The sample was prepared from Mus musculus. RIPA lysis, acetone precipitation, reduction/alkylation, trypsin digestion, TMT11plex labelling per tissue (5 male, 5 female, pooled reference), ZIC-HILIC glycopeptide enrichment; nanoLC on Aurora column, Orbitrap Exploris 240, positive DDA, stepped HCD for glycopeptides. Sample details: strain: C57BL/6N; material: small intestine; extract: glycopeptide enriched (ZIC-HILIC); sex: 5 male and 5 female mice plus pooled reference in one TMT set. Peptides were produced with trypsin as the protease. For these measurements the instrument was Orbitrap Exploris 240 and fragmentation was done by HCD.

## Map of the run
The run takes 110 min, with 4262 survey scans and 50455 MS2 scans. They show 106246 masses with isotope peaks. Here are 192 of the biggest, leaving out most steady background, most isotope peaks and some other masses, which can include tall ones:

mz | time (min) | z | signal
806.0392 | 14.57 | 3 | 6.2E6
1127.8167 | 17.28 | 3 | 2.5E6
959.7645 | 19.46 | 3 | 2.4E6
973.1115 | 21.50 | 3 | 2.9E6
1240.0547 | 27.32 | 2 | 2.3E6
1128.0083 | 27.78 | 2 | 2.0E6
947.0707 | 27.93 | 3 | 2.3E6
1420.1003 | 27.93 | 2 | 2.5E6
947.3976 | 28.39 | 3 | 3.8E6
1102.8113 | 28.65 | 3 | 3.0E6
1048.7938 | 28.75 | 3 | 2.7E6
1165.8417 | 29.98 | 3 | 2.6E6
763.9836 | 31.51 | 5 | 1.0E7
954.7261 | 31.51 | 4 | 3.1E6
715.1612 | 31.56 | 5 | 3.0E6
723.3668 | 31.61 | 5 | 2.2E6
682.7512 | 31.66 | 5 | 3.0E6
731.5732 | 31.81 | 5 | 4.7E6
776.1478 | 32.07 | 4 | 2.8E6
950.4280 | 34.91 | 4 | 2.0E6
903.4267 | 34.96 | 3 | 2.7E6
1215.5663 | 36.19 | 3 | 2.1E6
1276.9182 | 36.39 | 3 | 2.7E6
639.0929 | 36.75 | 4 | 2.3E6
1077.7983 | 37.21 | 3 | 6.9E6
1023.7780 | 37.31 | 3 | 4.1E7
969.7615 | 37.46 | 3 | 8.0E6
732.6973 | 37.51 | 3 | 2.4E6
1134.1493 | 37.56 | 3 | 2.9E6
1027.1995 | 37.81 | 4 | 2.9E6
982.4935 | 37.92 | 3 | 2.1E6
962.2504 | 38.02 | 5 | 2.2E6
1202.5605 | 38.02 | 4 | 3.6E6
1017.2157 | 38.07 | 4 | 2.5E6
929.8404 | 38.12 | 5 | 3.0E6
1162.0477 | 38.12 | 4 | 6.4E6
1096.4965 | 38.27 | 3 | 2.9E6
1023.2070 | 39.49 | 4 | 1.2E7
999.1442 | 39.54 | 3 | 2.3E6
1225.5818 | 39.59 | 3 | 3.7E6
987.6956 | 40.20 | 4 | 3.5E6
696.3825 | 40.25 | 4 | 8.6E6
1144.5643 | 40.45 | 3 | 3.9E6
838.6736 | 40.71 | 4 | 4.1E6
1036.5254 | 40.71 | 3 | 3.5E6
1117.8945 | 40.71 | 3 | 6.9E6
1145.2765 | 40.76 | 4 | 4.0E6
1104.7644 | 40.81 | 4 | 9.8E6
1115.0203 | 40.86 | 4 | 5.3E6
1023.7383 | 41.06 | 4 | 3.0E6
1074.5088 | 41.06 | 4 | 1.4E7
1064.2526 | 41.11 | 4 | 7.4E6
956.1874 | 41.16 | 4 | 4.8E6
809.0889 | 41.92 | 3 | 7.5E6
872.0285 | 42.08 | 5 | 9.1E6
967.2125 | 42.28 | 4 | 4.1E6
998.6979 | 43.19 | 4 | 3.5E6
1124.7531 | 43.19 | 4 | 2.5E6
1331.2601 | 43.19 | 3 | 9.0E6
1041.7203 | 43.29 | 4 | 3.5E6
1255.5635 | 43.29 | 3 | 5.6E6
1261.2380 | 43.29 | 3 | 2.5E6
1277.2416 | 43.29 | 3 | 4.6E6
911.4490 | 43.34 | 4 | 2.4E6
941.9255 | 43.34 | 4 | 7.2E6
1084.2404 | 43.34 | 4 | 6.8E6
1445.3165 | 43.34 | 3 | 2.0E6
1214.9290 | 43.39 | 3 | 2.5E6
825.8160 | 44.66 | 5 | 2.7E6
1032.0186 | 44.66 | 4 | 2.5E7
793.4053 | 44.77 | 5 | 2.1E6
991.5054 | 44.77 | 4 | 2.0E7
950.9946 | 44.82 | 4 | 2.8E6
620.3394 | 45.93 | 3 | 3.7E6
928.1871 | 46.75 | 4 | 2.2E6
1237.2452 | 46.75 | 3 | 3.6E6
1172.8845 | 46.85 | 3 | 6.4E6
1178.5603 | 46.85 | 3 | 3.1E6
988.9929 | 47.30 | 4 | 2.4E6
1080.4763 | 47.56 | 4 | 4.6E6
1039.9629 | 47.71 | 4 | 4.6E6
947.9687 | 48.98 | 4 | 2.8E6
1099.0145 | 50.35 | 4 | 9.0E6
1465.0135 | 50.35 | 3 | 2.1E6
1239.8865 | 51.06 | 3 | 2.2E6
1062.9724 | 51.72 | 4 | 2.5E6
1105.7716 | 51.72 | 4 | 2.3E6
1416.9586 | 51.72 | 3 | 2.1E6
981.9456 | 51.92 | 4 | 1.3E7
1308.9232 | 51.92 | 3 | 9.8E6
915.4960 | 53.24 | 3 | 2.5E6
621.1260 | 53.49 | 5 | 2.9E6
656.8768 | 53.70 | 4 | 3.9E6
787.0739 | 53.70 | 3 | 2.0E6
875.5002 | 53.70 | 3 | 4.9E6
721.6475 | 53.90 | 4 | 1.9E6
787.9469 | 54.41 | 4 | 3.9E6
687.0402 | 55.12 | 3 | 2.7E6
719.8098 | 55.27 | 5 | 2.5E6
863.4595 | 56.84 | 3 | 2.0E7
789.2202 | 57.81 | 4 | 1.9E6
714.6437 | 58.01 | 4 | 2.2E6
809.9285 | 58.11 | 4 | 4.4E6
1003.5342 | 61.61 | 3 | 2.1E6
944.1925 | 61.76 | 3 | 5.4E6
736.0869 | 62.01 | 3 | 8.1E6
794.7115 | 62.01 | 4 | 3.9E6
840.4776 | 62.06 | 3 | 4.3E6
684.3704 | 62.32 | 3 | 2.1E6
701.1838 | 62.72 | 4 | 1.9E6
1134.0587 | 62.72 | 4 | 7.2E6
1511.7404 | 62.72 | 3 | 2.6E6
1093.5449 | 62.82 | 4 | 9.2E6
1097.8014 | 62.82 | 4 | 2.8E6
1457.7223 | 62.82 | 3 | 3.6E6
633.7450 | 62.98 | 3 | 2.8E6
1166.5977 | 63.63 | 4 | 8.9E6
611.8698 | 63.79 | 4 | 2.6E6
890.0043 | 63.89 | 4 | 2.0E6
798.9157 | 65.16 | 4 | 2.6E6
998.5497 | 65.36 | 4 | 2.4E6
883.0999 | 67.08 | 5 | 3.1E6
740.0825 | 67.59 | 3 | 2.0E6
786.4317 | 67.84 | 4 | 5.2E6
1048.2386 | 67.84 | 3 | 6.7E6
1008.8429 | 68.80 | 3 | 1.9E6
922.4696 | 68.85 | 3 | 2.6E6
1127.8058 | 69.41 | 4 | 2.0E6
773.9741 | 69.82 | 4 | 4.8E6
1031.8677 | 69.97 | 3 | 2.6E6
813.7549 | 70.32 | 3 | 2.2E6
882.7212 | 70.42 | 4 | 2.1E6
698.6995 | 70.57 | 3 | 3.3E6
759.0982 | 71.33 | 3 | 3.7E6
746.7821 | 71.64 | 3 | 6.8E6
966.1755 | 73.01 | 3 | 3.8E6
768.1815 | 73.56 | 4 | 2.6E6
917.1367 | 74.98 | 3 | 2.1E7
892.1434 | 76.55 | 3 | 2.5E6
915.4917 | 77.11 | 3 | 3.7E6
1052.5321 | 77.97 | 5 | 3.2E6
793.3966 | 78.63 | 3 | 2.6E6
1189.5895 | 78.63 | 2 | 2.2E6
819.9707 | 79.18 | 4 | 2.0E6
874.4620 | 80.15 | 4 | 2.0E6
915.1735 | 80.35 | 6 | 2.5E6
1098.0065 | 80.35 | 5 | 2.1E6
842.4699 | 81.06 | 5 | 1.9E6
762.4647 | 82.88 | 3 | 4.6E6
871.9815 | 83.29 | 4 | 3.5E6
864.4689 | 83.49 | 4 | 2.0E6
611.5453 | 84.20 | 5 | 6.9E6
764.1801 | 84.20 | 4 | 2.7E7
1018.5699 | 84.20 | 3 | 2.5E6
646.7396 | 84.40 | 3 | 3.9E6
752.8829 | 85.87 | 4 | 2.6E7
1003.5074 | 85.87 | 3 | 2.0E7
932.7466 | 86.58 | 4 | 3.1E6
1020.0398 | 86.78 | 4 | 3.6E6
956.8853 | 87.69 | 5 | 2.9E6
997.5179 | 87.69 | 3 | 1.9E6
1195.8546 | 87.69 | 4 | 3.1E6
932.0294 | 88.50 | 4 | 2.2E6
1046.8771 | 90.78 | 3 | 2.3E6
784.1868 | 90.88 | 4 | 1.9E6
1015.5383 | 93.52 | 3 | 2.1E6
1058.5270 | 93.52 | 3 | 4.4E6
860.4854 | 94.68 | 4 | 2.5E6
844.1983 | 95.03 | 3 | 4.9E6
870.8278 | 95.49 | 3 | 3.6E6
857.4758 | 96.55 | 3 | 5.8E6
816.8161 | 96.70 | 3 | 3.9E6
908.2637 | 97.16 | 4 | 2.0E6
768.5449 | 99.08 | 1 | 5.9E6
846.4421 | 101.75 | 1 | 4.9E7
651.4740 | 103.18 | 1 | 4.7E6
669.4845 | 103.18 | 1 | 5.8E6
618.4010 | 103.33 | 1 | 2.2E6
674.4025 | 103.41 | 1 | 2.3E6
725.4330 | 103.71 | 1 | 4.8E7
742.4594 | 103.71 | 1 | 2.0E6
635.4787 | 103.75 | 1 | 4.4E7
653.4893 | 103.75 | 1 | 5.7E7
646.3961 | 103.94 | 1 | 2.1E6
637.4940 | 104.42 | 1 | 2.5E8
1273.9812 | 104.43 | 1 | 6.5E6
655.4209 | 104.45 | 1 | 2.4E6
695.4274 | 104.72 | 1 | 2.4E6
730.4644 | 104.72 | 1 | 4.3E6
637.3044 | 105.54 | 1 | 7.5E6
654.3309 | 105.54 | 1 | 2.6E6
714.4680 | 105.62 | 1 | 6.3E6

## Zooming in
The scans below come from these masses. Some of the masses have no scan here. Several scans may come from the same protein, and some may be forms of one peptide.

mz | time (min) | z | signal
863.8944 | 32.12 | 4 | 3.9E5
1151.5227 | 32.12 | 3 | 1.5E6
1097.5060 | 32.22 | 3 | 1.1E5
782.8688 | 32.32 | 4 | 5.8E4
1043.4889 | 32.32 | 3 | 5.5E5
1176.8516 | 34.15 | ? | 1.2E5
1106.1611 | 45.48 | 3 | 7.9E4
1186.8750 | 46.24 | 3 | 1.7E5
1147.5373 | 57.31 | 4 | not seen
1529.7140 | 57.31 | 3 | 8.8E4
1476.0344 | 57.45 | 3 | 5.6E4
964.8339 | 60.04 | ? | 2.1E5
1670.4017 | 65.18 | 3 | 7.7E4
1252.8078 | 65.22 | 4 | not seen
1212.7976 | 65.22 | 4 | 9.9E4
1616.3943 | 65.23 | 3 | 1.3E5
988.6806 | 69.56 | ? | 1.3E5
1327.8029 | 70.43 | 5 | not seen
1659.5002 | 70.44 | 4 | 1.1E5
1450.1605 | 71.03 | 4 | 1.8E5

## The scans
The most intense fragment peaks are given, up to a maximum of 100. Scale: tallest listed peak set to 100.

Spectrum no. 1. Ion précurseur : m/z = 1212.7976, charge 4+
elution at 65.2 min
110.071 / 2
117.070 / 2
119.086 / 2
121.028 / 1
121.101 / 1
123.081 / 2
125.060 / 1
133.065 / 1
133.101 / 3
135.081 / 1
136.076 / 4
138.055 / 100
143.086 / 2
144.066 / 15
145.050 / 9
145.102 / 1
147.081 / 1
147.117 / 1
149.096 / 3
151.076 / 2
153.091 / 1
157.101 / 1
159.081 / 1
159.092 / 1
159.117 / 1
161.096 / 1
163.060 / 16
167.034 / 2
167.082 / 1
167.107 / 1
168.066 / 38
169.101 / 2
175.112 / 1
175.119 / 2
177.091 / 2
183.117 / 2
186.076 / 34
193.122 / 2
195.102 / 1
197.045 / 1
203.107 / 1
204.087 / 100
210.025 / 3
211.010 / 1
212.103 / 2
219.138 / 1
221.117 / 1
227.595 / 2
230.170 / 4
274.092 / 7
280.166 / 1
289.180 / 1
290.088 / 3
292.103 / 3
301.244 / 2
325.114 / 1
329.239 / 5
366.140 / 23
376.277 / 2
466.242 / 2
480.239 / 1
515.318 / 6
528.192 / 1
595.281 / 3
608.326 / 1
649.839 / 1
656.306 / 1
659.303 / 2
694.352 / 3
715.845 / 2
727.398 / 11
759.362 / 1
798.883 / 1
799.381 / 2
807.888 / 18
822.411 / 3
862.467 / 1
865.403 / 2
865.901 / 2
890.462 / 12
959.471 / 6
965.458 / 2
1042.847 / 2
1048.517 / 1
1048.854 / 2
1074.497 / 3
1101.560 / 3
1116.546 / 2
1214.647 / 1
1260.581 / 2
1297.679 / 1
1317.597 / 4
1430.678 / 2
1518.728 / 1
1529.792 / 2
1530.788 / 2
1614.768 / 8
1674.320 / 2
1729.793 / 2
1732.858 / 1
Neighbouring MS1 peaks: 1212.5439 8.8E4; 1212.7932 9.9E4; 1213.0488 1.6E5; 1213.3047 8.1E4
Rank 1: no peptide assigned

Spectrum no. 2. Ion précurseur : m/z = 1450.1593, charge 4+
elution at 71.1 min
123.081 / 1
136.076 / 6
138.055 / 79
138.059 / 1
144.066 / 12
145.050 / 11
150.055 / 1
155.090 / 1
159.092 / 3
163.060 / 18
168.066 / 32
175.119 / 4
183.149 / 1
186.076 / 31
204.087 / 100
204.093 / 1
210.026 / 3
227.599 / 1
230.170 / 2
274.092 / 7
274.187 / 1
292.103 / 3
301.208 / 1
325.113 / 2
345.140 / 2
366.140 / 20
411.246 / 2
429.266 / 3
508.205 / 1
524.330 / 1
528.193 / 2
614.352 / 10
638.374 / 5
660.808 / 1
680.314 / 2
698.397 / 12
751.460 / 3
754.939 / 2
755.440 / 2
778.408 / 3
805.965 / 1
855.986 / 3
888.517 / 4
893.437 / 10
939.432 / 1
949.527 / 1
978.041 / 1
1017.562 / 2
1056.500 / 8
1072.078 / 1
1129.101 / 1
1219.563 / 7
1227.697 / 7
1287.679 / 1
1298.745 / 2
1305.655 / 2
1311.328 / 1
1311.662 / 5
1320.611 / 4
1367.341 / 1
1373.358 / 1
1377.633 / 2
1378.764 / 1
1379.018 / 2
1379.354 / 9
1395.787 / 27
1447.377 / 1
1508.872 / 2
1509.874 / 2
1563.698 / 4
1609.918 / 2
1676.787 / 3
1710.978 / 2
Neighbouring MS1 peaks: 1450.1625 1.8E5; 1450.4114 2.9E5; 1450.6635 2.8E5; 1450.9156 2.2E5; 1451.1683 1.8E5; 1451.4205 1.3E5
Rank 1: [TMT6plex]-AQWYDYYTGADINSTGWTTLPAPLEHINLHVR, glycosylated (about 1865 Da of glycan, composition uncertain), taking the precursor as the M+1 isotope peak
Confidence: 90%
Next best: none in contention
Fragment matches: 136.076 imm. Y, 138.055 oxonium HexNAc fragment, 144.066 oxonium HexNAc fragment, 159.092 imm. W, 168.066 oxonium HexNAc-2H2O, 175.119 y1, 186.076 oxonium HexNAc-H2O, 204.087 oxonium HexNAc, 230.170 intact tag, 274.187 y2, 301.208 b1, 345.140 int TGAD, 366.140 oxonium HexHexNAc, 411.246 y3, 429.266 b2, 524.330 y4, 528.193 oxonium Hex2HexNAc, 614.352 y10++, 638.374 y5, 698.397 y12++, 751.460 y6, 754.939 y13++, 755.440 y13++ isotope, 778.408 b4, 855.986 y15++, 888.517 y7, 893.437 b5, 1017.562 y8, 1056.500 b6, 1219.563 b7, 1227.697 y10, 1298.745 y11, 1311.328 Y0+++, 1311.662 Y0+++ isotope, 1320.611 b8, 1377.633 b9, 1378.764 y12-NH3, 1379.018 Y1+++, 1395.787 y12, 1508.872 y13, 1509.874 y13 isotope, 1563.698 b11, 1609.918 y14, 1676.787 b12, 1710.978 y15

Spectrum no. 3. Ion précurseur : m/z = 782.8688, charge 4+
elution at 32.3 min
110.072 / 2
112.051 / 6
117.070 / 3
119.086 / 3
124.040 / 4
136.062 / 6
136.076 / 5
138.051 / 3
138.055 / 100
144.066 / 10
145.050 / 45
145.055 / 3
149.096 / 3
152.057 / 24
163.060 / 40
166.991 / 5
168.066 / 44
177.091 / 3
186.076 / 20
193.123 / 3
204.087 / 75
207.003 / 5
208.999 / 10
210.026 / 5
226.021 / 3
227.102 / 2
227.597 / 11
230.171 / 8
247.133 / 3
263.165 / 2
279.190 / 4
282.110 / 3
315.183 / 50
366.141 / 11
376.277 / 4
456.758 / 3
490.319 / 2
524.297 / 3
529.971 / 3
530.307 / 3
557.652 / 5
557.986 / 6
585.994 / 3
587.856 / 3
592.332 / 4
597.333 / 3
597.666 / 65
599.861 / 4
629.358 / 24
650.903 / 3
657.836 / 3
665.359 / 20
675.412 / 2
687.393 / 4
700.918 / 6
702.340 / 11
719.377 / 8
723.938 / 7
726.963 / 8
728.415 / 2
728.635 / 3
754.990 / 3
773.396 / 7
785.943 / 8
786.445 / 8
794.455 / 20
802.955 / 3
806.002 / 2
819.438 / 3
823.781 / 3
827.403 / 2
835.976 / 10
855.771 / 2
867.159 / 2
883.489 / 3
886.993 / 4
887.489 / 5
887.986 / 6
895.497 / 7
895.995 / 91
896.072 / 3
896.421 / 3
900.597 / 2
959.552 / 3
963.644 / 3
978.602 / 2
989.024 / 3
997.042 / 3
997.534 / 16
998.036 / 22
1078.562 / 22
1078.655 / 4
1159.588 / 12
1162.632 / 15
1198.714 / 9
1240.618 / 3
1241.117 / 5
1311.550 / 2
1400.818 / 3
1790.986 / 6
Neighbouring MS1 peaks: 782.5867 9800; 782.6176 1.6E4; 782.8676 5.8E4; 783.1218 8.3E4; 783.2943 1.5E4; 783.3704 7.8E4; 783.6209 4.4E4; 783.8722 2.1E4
Rank 1: [TMT6plex]-RQDPVSWNK[TMT6plex], glycosylated (about 1541 Da of glycan, composition uncertain)
Confidence: 90%
Next best: none in contention
Fragment matches: 138.055 oxonium HexNAc fragment, 144.066 oxonium HexNAc fragment, 168.066 oxonium HexNAc-2H2O, 186.076 oxonium HexNAc-H2O, 204.087 oxonium HexNAc, 230.171 intact tag, 315.183 b3++, 366.141 oxonium HexHexNAc, 376.277 y1, 456.758 b6++, 490.319 y2, 529.971 Y0+++, 530.307 Y0+++ isotope, 597.666 Y1+++, 629.358 b3, 665.359 Y2+++, 719.377 Y3+++, 773.396 Y4+++, 794.455 Y0++, 895.995 Y1++, 959.552 y6, 997.534 Y2++, 998.036 Y2++ isotope, 1078.562 Y3++, 1159.588 Y4++, 1240.618 Y5++, 1241.117 Y5++ isotope, 1790.986 Y1

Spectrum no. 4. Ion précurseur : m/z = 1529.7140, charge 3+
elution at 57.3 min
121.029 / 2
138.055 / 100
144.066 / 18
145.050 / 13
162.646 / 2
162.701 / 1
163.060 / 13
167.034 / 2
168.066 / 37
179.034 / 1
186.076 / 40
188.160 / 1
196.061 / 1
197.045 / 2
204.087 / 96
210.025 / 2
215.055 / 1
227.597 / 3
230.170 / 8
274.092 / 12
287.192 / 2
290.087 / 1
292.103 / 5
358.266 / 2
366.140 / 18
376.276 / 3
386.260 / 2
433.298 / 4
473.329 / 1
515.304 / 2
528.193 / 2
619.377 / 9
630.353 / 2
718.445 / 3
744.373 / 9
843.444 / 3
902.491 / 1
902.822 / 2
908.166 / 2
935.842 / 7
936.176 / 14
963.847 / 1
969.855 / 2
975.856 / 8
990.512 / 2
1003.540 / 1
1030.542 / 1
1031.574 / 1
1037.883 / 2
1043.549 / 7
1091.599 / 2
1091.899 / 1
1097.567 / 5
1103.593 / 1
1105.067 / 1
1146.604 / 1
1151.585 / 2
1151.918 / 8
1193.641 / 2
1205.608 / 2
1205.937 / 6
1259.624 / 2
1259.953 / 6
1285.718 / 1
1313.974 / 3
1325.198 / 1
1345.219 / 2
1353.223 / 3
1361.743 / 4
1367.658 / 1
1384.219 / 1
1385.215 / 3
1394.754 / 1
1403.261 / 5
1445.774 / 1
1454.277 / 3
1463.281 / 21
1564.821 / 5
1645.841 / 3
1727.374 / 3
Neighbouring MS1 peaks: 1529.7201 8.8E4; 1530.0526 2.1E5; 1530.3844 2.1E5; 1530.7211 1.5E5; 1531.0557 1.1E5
Rank 1: [TMT6plex]-GVENDVFIRYPNNGSIVWGK[TMT6plex], glycosylated (about 1865 Da of glycan, composition uncertain)
Confidence: 90%
Next best: none in contention
Fragment matches: 138.055 oxonium HexNAc fragment, 144.066 oxonium HexNAc fragment, 168.066 oxonium HexNAc-2H2O, 186.076 oxonium HexNAc-H2O, 204.087 oxonium HexNAc, 230.170 intact tag, 287.192 b1, 358.266 a2, 366.140 oxonium HexHexNAc, 376.276 y1, 386.260 b2, 433.298 y2, 515.304 b3, 528.193 oxonium Hex2HexNAc, 619.377 y3, 630.353 b9++, 718.445 y4, 744.373 b5, 843.444 b6, 908.166 Y0+++, 975.856 Y1+++, 990.512 b7, 1043.549 b17-H2O++, 1097.567 Y3+++, 1103.593 b8, 1151.585 Y4+++, 1151.918 Y4+++ isotope, 1205.608 Y5+++, 1205.937 Y5+++ isotope, 1361.743 Y0++, 1445.774 y11-H2O, 1463.281 Y1++, 1564.821 Y2++, 1645.841 Y3++

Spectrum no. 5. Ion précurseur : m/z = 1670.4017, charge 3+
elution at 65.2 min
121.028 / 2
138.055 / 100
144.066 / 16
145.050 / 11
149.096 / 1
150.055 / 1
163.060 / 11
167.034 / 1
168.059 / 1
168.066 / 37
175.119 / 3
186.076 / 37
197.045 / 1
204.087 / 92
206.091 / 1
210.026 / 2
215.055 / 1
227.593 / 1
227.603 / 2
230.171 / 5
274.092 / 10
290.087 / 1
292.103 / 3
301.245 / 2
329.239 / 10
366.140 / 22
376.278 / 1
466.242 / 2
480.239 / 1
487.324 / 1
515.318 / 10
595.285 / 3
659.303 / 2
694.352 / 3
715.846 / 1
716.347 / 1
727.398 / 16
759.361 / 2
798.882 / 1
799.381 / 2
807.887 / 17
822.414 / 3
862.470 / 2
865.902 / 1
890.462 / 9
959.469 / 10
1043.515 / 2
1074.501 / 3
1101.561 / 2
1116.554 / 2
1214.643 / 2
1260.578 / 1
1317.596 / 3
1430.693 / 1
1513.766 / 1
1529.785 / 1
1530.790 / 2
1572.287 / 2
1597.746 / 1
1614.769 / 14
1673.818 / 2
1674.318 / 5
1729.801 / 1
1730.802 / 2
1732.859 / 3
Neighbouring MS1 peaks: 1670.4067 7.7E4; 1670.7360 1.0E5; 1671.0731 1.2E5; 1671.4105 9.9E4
Rank 1: [TMT6plex]-VWPDYPNITVDPSLGWDHQVEQYR carrying about 1865 Da of N-glycan of unsettled composition, taking the precursor as the M+1 isotope peak
Confidence: 90%
Next best: none in contention
Fragment matches: 138.055 oxonium HexNAc fragment, 144.066 oxonium HexNAc fragment, 168.066 oxonium HexNAc-2H2O, 175.119 y1, 186.076 oxonium HexNAc-H2O, 204.087 oxonium HexNAc, 230.171 intact tag, 301.245 a1, 329.239 b1, 366.140 oxonium HexHexNAc, 466.242 y3, 480.239 y7++, 487.324 a2, 515.318 b2, 595.285 y4, 659.303 y10++, 694.352 y5, 715.846 y11++, 716.347 y11++ isotope, 727.398 b4, 759.361 y12++, 798.882 y13-H2O++, 799.381 y13-NH3++, 807.887 y13++, 822.414 y6, 862.470 a5, 890.462 b5, 959.469 y7, 1074.501 y8, 1101.561 b7, 1214.643 b8, 1260.578 y9, 1317.596 y10, 1430.693 y11, 1529.785 b11, 1530.790 b11 isotope, 1572.287 Y0++, 1597.746 y13-NH3, 1614.769 y13, 1673.818 Y1++, 1674.318 Y1++ isotope, 1729.801 y14, 1730.802 y14 isotope

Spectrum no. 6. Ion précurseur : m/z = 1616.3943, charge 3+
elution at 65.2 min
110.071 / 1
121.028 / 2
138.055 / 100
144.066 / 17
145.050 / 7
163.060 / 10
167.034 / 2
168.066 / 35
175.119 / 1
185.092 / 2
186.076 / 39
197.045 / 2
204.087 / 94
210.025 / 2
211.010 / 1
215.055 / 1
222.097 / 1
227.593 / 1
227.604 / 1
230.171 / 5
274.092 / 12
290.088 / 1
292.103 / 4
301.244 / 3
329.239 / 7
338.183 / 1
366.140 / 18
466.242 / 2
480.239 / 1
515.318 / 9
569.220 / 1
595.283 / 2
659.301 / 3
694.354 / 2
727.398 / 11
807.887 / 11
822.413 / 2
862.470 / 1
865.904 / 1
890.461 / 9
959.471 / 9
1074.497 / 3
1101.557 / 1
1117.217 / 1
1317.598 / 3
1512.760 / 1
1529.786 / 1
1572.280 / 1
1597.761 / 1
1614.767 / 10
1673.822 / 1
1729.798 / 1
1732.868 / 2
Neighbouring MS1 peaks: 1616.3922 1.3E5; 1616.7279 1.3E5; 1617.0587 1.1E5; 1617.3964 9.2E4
Rank 1: [TMT6plex]-VWPDYPNITVDPSLGWDHQVEQYR plus an N-glycan near 1703 Da; its composition is open, taking the precursor as the M+1 isotope peak
Confidence: 90%
Next best: none in contention
Fragment matches: 110.071 imm. H, 138.055 oxonium HexNAc fragment, 144.066 oxonium HexNAc fragment, 168.066 oxonium HexNAc-2H2O, 175.119 y1, 185.092 int PS, 186.076 oxonium HexNAc-H2O, 204.087 oxonium HexNAc, 230.171 intact tag, 301.244 a1, 329.239 b1, 338.183 y2, 366.140 oxonium HexHexNAc, 466.242 y3, 480.239 y7++, 515.318 b2, 595.283 y4, 659.301 y10++, 694.354 y5, 727.398 b4, 807.887 y13++, 822.413 y6, 862.470 a5, 890.461 b5, 959.471 y7, 1074.497 y8, 1101.557 b7, 1317.598 y10, 1512.760 b11-NH3, 1529.786 b11, 1572.280 Y0++, 1614.767 y13, 1673.822 Y1++, 1729.798 y14

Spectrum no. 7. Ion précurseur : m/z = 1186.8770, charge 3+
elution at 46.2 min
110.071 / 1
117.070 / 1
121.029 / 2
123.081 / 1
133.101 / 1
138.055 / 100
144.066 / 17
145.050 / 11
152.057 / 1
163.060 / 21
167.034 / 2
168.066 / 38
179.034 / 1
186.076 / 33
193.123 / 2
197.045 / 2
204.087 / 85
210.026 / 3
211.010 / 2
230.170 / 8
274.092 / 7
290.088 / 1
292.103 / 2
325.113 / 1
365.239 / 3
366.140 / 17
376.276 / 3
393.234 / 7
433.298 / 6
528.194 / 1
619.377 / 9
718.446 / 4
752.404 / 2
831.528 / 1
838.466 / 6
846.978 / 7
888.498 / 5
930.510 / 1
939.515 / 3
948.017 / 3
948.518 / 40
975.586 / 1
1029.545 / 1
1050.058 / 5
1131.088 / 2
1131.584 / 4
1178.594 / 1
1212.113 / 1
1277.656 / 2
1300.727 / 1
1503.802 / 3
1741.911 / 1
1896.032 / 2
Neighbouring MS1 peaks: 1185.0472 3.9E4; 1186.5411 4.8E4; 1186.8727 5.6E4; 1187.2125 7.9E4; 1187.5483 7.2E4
Rank 1: [TMT6plex]-YPNNGSIVWGK[TMT6plex] carrying about 1865 Da of N-glycan of unsettled composition, taking the precursor as the M+1 isotope peak
Confidence: 90%
Next best: none in contention
Fragment matches: 138.055 oxonium HexNAc fragment, 144.066 oxonium HexNAc fragment, 168.066 oxonium HexNAc-2H2O, 186.076 oxonium HexNAc-H2O, 204.087 oxonium HexNAc, 230.170 intact tag, 365.239 a1, 366.140 oxonium HexHexNAc, 376.276 y1, 393.234 b1, 433.298 y2, 528.194 oxonium Hex2HexNAc, 619.377 y3, 718.446 y4, 831.528 y5, 846.978 Y0++, 948.518 Y1++, 975.586 y7, 1050.058 Y2++, 1131.088 Y3++, 1131.584 Y3++ isotope, 1212.113 Y4++, 1300.727 y10, 1896.032 Y1

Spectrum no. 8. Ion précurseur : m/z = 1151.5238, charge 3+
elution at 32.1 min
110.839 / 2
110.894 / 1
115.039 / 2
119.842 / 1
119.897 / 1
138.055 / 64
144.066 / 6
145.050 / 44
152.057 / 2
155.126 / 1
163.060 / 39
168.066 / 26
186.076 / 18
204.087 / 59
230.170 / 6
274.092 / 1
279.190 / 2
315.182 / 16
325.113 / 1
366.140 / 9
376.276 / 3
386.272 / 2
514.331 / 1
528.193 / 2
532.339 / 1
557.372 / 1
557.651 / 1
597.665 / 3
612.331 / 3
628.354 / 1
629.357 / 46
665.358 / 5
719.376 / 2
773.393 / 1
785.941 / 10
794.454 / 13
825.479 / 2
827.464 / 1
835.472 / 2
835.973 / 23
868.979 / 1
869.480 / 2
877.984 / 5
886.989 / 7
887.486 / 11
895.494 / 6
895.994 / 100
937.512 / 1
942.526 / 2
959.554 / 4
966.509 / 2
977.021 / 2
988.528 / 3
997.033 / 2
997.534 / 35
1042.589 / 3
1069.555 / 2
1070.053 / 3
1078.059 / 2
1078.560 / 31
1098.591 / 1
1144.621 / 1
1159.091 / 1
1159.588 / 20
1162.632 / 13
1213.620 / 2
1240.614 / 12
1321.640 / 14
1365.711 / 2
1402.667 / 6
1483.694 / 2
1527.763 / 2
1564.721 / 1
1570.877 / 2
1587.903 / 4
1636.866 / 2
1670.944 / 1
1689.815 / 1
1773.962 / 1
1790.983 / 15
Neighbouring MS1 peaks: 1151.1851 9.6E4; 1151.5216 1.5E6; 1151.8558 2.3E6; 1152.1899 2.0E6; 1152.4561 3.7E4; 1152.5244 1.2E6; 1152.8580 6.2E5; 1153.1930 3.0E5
Rank 1: [TMT6plex]-RQDPVSWN[Glycan:HexNAc2Hex9]K[TMT6plex]
Confidence: 90%
Next best: none in contention
Fragment matches: 138.055 oxonium HexNAc fragment, 144.066 oxonium HexNAc fragment, 168.066 oxonium HexNAc-2H2O, 186.076 oxonium HexNAc-H2O, 204.087 oxonium HexNAc, 230.170 intact tag, 315.182 b3++, 366.140 oxonium HexHexNAc, 376.276 y1, 386.272 b1, 514.331 b2, 528.193 oxonium Hex2HexNAc, 597.665 Y1+++, 612.331 b3-NH3, 629.357 b3, 665.358 Y2+++, 719.376 Y3+++, 773.393 Y4+++, 794.454 Y0++, 825.479 b5, 895.994 Y1++, 942.526 y6-NH3, 959.554 y6, 997.534 Y2++, 1078.560 Y3++, 1098.591 b7, 1159.588 Y4++, 1240.614 Y5++, 1587.903 Y0, 1790.983 Y1

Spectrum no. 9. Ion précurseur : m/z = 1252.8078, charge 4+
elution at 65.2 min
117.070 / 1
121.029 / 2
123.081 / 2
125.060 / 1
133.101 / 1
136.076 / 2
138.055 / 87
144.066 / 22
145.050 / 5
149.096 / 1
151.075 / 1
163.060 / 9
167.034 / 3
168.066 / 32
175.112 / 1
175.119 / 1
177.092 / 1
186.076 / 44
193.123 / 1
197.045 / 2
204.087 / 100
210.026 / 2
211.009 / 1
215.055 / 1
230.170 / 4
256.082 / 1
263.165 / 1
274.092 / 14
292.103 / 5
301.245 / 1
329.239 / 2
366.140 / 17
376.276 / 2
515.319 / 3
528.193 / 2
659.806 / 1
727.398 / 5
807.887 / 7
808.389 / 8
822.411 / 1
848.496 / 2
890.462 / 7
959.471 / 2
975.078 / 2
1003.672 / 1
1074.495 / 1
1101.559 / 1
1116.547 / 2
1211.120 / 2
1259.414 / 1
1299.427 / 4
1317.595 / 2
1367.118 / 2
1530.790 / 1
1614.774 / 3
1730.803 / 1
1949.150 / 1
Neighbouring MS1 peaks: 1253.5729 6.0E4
Rank 1: no peptide assigned

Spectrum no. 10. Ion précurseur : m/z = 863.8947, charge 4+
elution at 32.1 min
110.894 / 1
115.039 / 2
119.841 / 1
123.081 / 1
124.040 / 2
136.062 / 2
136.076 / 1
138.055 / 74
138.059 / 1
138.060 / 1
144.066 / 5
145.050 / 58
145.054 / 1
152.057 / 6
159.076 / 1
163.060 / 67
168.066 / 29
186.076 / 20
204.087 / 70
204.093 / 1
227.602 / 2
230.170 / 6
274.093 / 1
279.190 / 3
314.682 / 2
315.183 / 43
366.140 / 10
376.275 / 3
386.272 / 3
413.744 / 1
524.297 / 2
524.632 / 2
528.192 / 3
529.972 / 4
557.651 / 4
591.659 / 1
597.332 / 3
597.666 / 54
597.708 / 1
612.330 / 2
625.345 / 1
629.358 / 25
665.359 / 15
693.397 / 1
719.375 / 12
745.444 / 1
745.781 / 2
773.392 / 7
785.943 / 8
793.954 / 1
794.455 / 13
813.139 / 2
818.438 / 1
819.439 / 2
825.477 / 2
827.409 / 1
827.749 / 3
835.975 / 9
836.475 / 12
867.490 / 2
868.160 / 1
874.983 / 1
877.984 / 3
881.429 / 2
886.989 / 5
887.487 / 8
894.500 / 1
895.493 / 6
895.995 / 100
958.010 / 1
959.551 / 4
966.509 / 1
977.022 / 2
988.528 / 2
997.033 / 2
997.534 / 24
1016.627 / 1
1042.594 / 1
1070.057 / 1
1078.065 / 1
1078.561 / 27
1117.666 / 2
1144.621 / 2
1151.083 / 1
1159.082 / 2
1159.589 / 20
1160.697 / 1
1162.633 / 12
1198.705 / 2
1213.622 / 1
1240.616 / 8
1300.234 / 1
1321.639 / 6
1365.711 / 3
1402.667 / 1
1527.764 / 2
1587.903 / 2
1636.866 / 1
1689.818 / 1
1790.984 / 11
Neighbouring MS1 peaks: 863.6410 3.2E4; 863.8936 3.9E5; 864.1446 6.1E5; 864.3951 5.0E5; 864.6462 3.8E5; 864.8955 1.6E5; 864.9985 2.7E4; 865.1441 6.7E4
Rank 1: [TMT6plex]-RQDPVSWN[Glycan:HexNAc2Hex9]K[TMT6plex]
Confidence: 90%
Next best: none in contention
Fragment matches: 138.055 oxonium HexNAc fragment, 144.066 oxonium HexNAc fragment, 168.066 oxonium HexNAc-2H2O, 186.076 oxonium HexNAc-H2O, 204.087 oxonium HexNAc, 230.170 intact tag, 315.183 b3++, 366.140 oxonium HexHexNAc, 376.275 y1, 386.272 b1, 528.192 oxonium Hex2HexNAc, 529.972 Y0+++, 597.666 Y1+++, 612.330 b3-NH3, 629.358 b3, 665.359 Y2+++, 719.375 Y3+++, 773.392 Y4+++, 794.455 Y0++, 825.477 b5, 827.409 Y5+++, 827.749 Y5+++ isotope, 894.500 b6-H2O, 895.995 Y1++, 959.551 y6, 997.534 Y2++, 1078.561 Y3++, 1159.589 Y4++, 1240.616 Y5++, 1587.903 Y0, 1790.984 Y1

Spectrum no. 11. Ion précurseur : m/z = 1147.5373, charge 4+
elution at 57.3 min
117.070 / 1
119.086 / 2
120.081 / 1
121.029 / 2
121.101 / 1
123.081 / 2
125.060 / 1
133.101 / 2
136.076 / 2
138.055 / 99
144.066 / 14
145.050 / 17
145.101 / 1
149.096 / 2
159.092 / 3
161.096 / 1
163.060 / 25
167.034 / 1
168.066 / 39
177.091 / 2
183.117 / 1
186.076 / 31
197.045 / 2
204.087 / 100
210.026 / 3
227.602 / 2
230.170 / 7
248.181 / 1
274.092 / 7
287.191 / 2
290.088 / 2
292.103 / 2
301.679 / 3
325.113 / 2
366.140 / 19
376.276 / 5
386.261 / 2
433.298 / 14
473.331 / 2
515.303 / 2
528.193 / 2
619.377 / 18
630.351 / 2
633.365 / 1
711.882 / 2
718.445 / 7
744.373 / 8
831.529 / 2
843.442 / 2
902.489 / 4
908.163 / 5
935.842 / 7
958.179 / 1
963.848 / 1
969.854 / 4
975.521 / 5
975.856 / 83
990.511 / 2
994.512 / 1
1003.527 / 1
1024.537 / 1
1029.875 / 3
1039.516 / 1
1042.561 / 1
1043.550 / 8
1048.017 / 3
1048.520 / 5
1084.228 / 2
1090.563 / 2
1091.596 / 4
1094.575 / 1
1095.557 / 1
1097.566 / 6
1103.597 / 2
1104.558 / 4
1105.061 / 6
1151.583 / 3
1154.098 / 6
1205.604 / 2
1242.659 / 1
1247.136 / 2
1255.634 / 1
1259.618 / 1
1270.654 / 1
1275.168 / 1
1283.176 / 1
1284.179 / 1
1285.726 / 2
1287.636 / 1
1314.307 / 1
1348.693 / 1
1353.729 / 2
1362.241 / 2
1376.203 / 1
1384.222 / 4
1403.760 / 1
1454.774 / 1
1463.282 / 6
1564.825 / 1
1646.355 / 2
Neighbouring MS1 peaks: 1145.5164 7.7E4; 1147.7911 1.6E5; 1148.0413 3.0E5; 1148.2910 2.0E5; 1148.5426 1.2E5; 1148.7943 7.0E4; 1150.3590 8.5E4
Rank 1: [TMT6plex]-GVENDVFIRYPNNGSIVWGK[TMT6plex] with an N-glycan of about 1865 Da, composition not settled
Confidence: 90%
Next best: none in contention
Fragment matches: 120.081 imm. F, 136.076 imm. Y, 138.055 oxonium HexNAc fragment, 144.066 oxonium HexNAc fragment, 159.092 imm. W, 168.066 oxonium HexNAc-2H2O, 186.076 oxonium HexNAc-H2O, 204.087 oxonium HexNAc, 230.170 intact tag, 287.191 b1, 301.679 y3-NH3++, 366.140 oxonium HexHexNAc, 376.276 y1, 386.261 b2, 433.298 y2, 515.303 b3, 528.193 oxonium Hex2HexNAc, 619.377 y3, 630.351 b9++, 711.882 b10++, 718.445 y4, 744.373 b5, 831.529 y5, 843.442 b6, 908.163 Y0+++, 975.856 Y1+++, 990.511 b7, 994.512 b16-NH3++, 1043.550 b17-H2O++, 1097.566 Y3+++, 1103.597 b8, 1151.583 Y4+++, 1205.604 Y5+++, 1242.659 b9-NH3, 1463.282 Y1++, 1564.825 Y2++

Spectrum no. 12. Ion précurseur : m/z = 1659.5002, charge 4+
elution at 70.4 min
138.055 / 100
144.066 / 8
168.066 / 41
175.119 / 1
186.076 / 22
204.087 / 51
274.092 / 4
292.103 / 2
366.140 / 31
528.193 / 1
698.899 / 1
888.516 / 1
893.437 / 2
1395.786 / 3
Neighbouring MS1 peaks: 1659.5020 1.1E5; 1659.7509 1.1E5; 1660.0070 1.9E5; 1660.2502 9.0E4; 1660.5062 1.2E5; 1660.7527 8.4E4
Rank 1: no peptide assigned

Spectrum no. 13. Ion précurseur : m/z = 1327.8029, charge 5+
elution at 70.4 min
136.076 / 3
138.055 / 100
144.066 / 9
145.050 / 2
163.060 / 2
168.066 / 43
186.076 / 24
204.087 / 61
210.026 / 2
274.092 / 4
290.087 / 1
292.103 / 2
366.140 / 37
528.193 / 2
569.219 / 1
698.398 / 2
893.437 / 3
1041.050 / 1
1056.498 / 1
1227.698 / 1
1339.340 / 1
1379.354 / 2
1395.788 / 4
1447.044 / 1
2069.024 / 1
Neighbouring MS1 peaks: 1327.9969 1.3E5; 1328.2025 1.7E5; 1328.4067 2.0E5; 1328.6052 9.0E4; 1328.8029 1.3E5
Rank 1: no confident match

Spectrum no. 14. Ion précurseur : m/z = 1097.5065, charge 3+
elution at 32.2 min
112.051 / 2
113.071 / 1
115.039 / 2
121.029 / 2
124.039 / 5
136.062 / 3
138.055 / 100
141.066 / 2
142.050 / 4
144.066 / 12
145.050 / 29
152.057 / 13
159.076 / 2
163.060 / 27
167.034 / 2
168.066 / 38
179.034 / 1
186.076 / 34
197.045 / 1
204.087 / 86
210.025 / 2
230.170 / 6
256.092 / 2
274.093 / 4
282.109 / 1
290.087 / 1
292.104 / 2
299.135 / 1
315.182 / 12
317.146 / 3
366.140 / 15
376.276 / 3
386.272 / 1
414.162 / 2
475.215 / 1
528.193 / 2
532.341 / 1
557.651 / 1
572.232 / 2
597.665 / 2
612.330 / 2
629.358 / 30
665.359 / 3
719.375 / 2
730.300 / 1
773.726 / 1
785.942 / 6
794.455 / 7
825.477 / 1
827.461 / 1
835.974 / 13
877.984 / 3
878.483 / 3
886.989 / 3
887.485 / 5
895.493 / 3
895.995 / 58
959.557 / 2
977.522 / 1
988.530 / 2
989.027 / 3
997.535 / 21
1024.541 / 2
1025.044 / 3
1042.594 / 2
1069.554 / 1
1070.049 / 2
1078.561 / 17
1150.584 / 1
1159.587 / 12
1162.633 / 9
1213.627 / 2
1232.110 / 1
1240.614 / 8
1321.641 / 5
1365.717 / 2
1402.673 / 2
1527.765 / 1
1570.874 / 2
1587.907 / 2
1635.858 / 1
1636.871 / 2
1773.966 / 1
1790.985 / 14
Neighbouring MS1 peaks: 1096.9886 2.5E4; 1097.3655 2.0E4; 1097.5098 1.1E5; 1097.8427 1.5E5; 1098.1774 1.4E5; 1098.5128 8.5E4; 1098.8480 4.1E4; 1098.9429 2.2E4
Rank 1: [TMT6plex]-RQDPVSWNK[TMT6plex] carrying about 1703 Da of N-glycan of unsettled composition
Confidence: 90%
Next best: none in contention
Fragment matches: 138.055 oxonium HexNAc fragment, 144.066 oxonium HexNAc fragment, 168.066 oxonium HexNAc-2H2O, 186.076 oxonium HexNAc-H2O, 204.087 oxonium HexNAc, 230.170 intact tag, 315.182 b3++, 366.140 oxonium HexHexNAc, 376.276 y1, 386.272 b1, 528.193 oxonium Hex2HexNAc, 597.665 Y1+++, 612.330 b3-NH3, 629.358 b3, 665.359 Y2+++, 719.375 Y3+++, 794.455 Y0++, 825.477 b5, 895.493 b6-NH3, 895.995 Y1++, 959.557 y6, 997.535 Y2++, 1078.561 Y3++, 1159.587 Y4++, 1240.614 Y5++, 1587.907 Y0, 1790.985 Y1

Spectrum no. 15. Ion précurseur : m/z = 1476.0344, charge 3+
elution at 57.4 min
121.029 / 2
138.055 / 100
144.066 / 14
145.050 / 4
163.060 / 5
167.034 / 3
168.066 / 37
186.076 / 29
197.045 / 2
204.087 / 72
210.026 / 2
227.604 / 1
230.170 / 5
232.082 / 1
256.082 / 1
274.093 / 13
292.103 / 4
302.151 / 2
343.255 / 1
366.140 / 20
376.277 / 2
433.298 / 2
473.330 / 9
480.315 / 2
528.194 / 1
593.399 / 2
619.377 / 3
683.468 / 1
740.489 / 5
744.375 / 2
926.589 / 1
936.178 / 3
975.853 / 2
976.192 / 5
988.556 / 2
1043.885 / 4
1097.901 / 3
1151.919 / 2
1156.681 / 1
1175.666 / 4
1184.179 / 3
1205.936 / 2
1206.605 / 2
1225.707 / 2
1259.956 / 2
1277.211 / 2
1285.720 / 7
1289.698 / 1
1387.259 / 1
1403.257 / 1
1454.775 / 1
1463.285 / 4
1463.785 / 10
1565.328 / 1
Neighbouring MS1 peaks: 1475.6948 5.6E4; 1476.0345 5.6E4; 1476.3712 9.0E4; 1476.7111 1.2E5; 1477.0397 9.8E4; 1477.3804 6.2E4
Rank 1: no confident match

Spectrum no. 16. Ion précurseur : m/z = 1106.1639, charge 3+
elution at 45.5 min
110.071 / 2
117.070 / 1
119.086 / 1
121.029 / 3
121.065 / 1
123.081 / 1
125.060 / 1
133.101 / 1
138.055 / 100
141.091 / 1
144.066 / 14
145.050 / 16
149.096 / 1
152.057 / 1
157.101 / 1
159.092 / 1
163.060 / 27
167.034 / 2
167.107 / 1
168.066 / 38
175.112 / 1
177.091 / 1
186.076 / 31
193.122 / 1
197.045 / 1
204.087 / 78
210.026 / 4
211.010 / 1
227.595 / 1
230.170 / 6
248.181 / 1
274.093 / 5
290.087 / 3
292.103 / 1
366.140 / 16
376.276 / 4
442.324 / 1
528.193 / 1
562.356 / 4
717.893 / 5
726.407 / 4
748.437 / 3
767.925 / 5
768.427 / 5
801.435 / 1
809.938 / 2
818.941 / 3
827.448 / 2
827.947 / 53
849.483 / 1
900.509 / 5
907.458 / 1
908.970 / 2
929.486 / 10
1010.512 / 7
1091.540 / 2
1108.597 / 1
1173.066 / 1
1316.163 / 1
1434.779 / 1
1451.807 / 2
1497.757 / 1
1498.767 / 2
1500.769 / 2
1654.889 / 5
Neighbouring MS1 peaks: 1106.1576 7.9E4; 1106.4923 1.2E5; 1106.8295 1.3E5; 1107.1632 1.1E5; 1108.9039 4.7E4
Rank 1: [TMT6plex]-NSTATWWK[TMT6plex] with an N-glycan of about 1865 Da, composition not settled
Confidence: 90%
Next best: none in contention
Fragment matches: 138.055 oxonium HexNAc fragment, 144.066 oxonium HexNAc fragment, 159.092 imm. W, 168.066 oxonium HexNAc-2H2O, 186.076 oxonium HexNAc-H2O, 204.087 oxonium HexNAc, 230.170 intact tag, 366.140 oxonium HexHexNAc, 376.276 y1, 528.193 oxonium Hex2HexNAc, 562.356 y2, 726.407 Y0++, 748.437 y3, 827.947 Y1++, 849.483 y4, 929.486 Y2++, 1010.512 Y3++, 1091.540 Y4++, 1108.597 y7, 1451.807 Y0, 1654.889 Y1

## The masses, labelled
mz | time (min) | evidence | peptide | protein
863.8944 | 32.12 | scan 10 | [TMT6plex]-RQDPVSWN[Glycan:HexNAc2Hex9]K[TMT6plex] | Mgam
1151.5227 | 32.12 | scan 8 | [TMT6plex]-RQDPVSWN[Glycan:HexNAc2Hex9]K[TMT6plex] | Mgam
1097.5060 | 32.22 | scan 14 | [TMT6plex]-RQDPVSWNK[TMT6plex] plus an N-glycan near 1703 Da; its composition is open | Mgam
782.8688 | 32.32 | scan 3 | [TMT6plex]-RQDPVSWNK[TMT6plex] carrying about 1541 Da of N-glycan of unsettled composition | Mgam
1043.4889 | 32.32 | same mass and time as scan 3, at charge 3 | [TMT6plex]-RQDPVSWNK[TMT6plex] plus an N-glycan near 1541 Da; its composition is open | Mgam
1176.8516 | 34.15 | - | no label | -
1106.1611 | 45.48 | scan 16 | [TMT6plex]-NSTATWWK[TMT6plex], glycosylated (about 1865 Da of glycan, composition uncertain) | Mgam
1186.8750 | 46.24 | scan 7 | [TMT6plex]-YPNNGSIVWGK[TMT6plex] with an N-glycan of about 1865 Da, composition not settled, taking the precursor as the M+1 isotope peak | Mgam
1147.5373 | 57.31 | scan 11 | [TMT6plex]-GVENDVFIRYPNNGSIVWGK[TMT6plex], glycosylated (about 1865 Da of glycan, composition uncertain) | Mgam
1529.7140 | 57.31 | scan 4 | [TMT6plex]-GVENDVFIRYPNNGSIVWGK[TMT6plex], glycosylated (about 1865 Da of glycan, composition uncertain) | Mgam
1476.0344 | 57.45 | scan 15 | no label | -
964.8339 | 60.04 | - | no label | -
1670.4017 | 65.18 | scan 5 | [TMT6plex]-VWPDYPNITVDPSLGWDHQVEQYR, glycosylated (about 1865 Da of glycan, composition uncertain), taking the precursor as the M+1 isotope peak | Mgam
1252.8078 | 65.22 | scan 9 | no label | -
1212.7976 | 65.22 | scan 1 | no label | -
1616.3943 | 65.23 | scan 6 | [TMT6plex]-VWPDYPNITVDPSLGWDHQVEQYR, glycosylated (about 1703 Da of glycan, composition uncertain), taking the precursor as the M+1 isotope peak | Mgam
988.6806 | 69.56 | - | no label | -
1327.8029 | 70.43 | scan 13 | no label | -
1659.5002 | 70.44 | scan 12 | no label | -
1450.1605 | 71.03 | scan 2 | [TMT6plex]-AQWYDYYTGADINSTGWTTLPAPLEHINLHVR with an N-glycan of about 1865 Da, composition not settled, taking the precursor as the M+1 isotope peak | Mgam

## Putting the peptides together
- Scans 2, 3, 4, 5, 6, 7, 8, 10, 11, 14 and 16: 6 peptides of Sucrase-isomaltase, intestinal (Mgam, A0A571BF69). These scans cover residues 1654-1685, 2203-2246, 2257-2264 and 2460-2468 of its 3616 residues.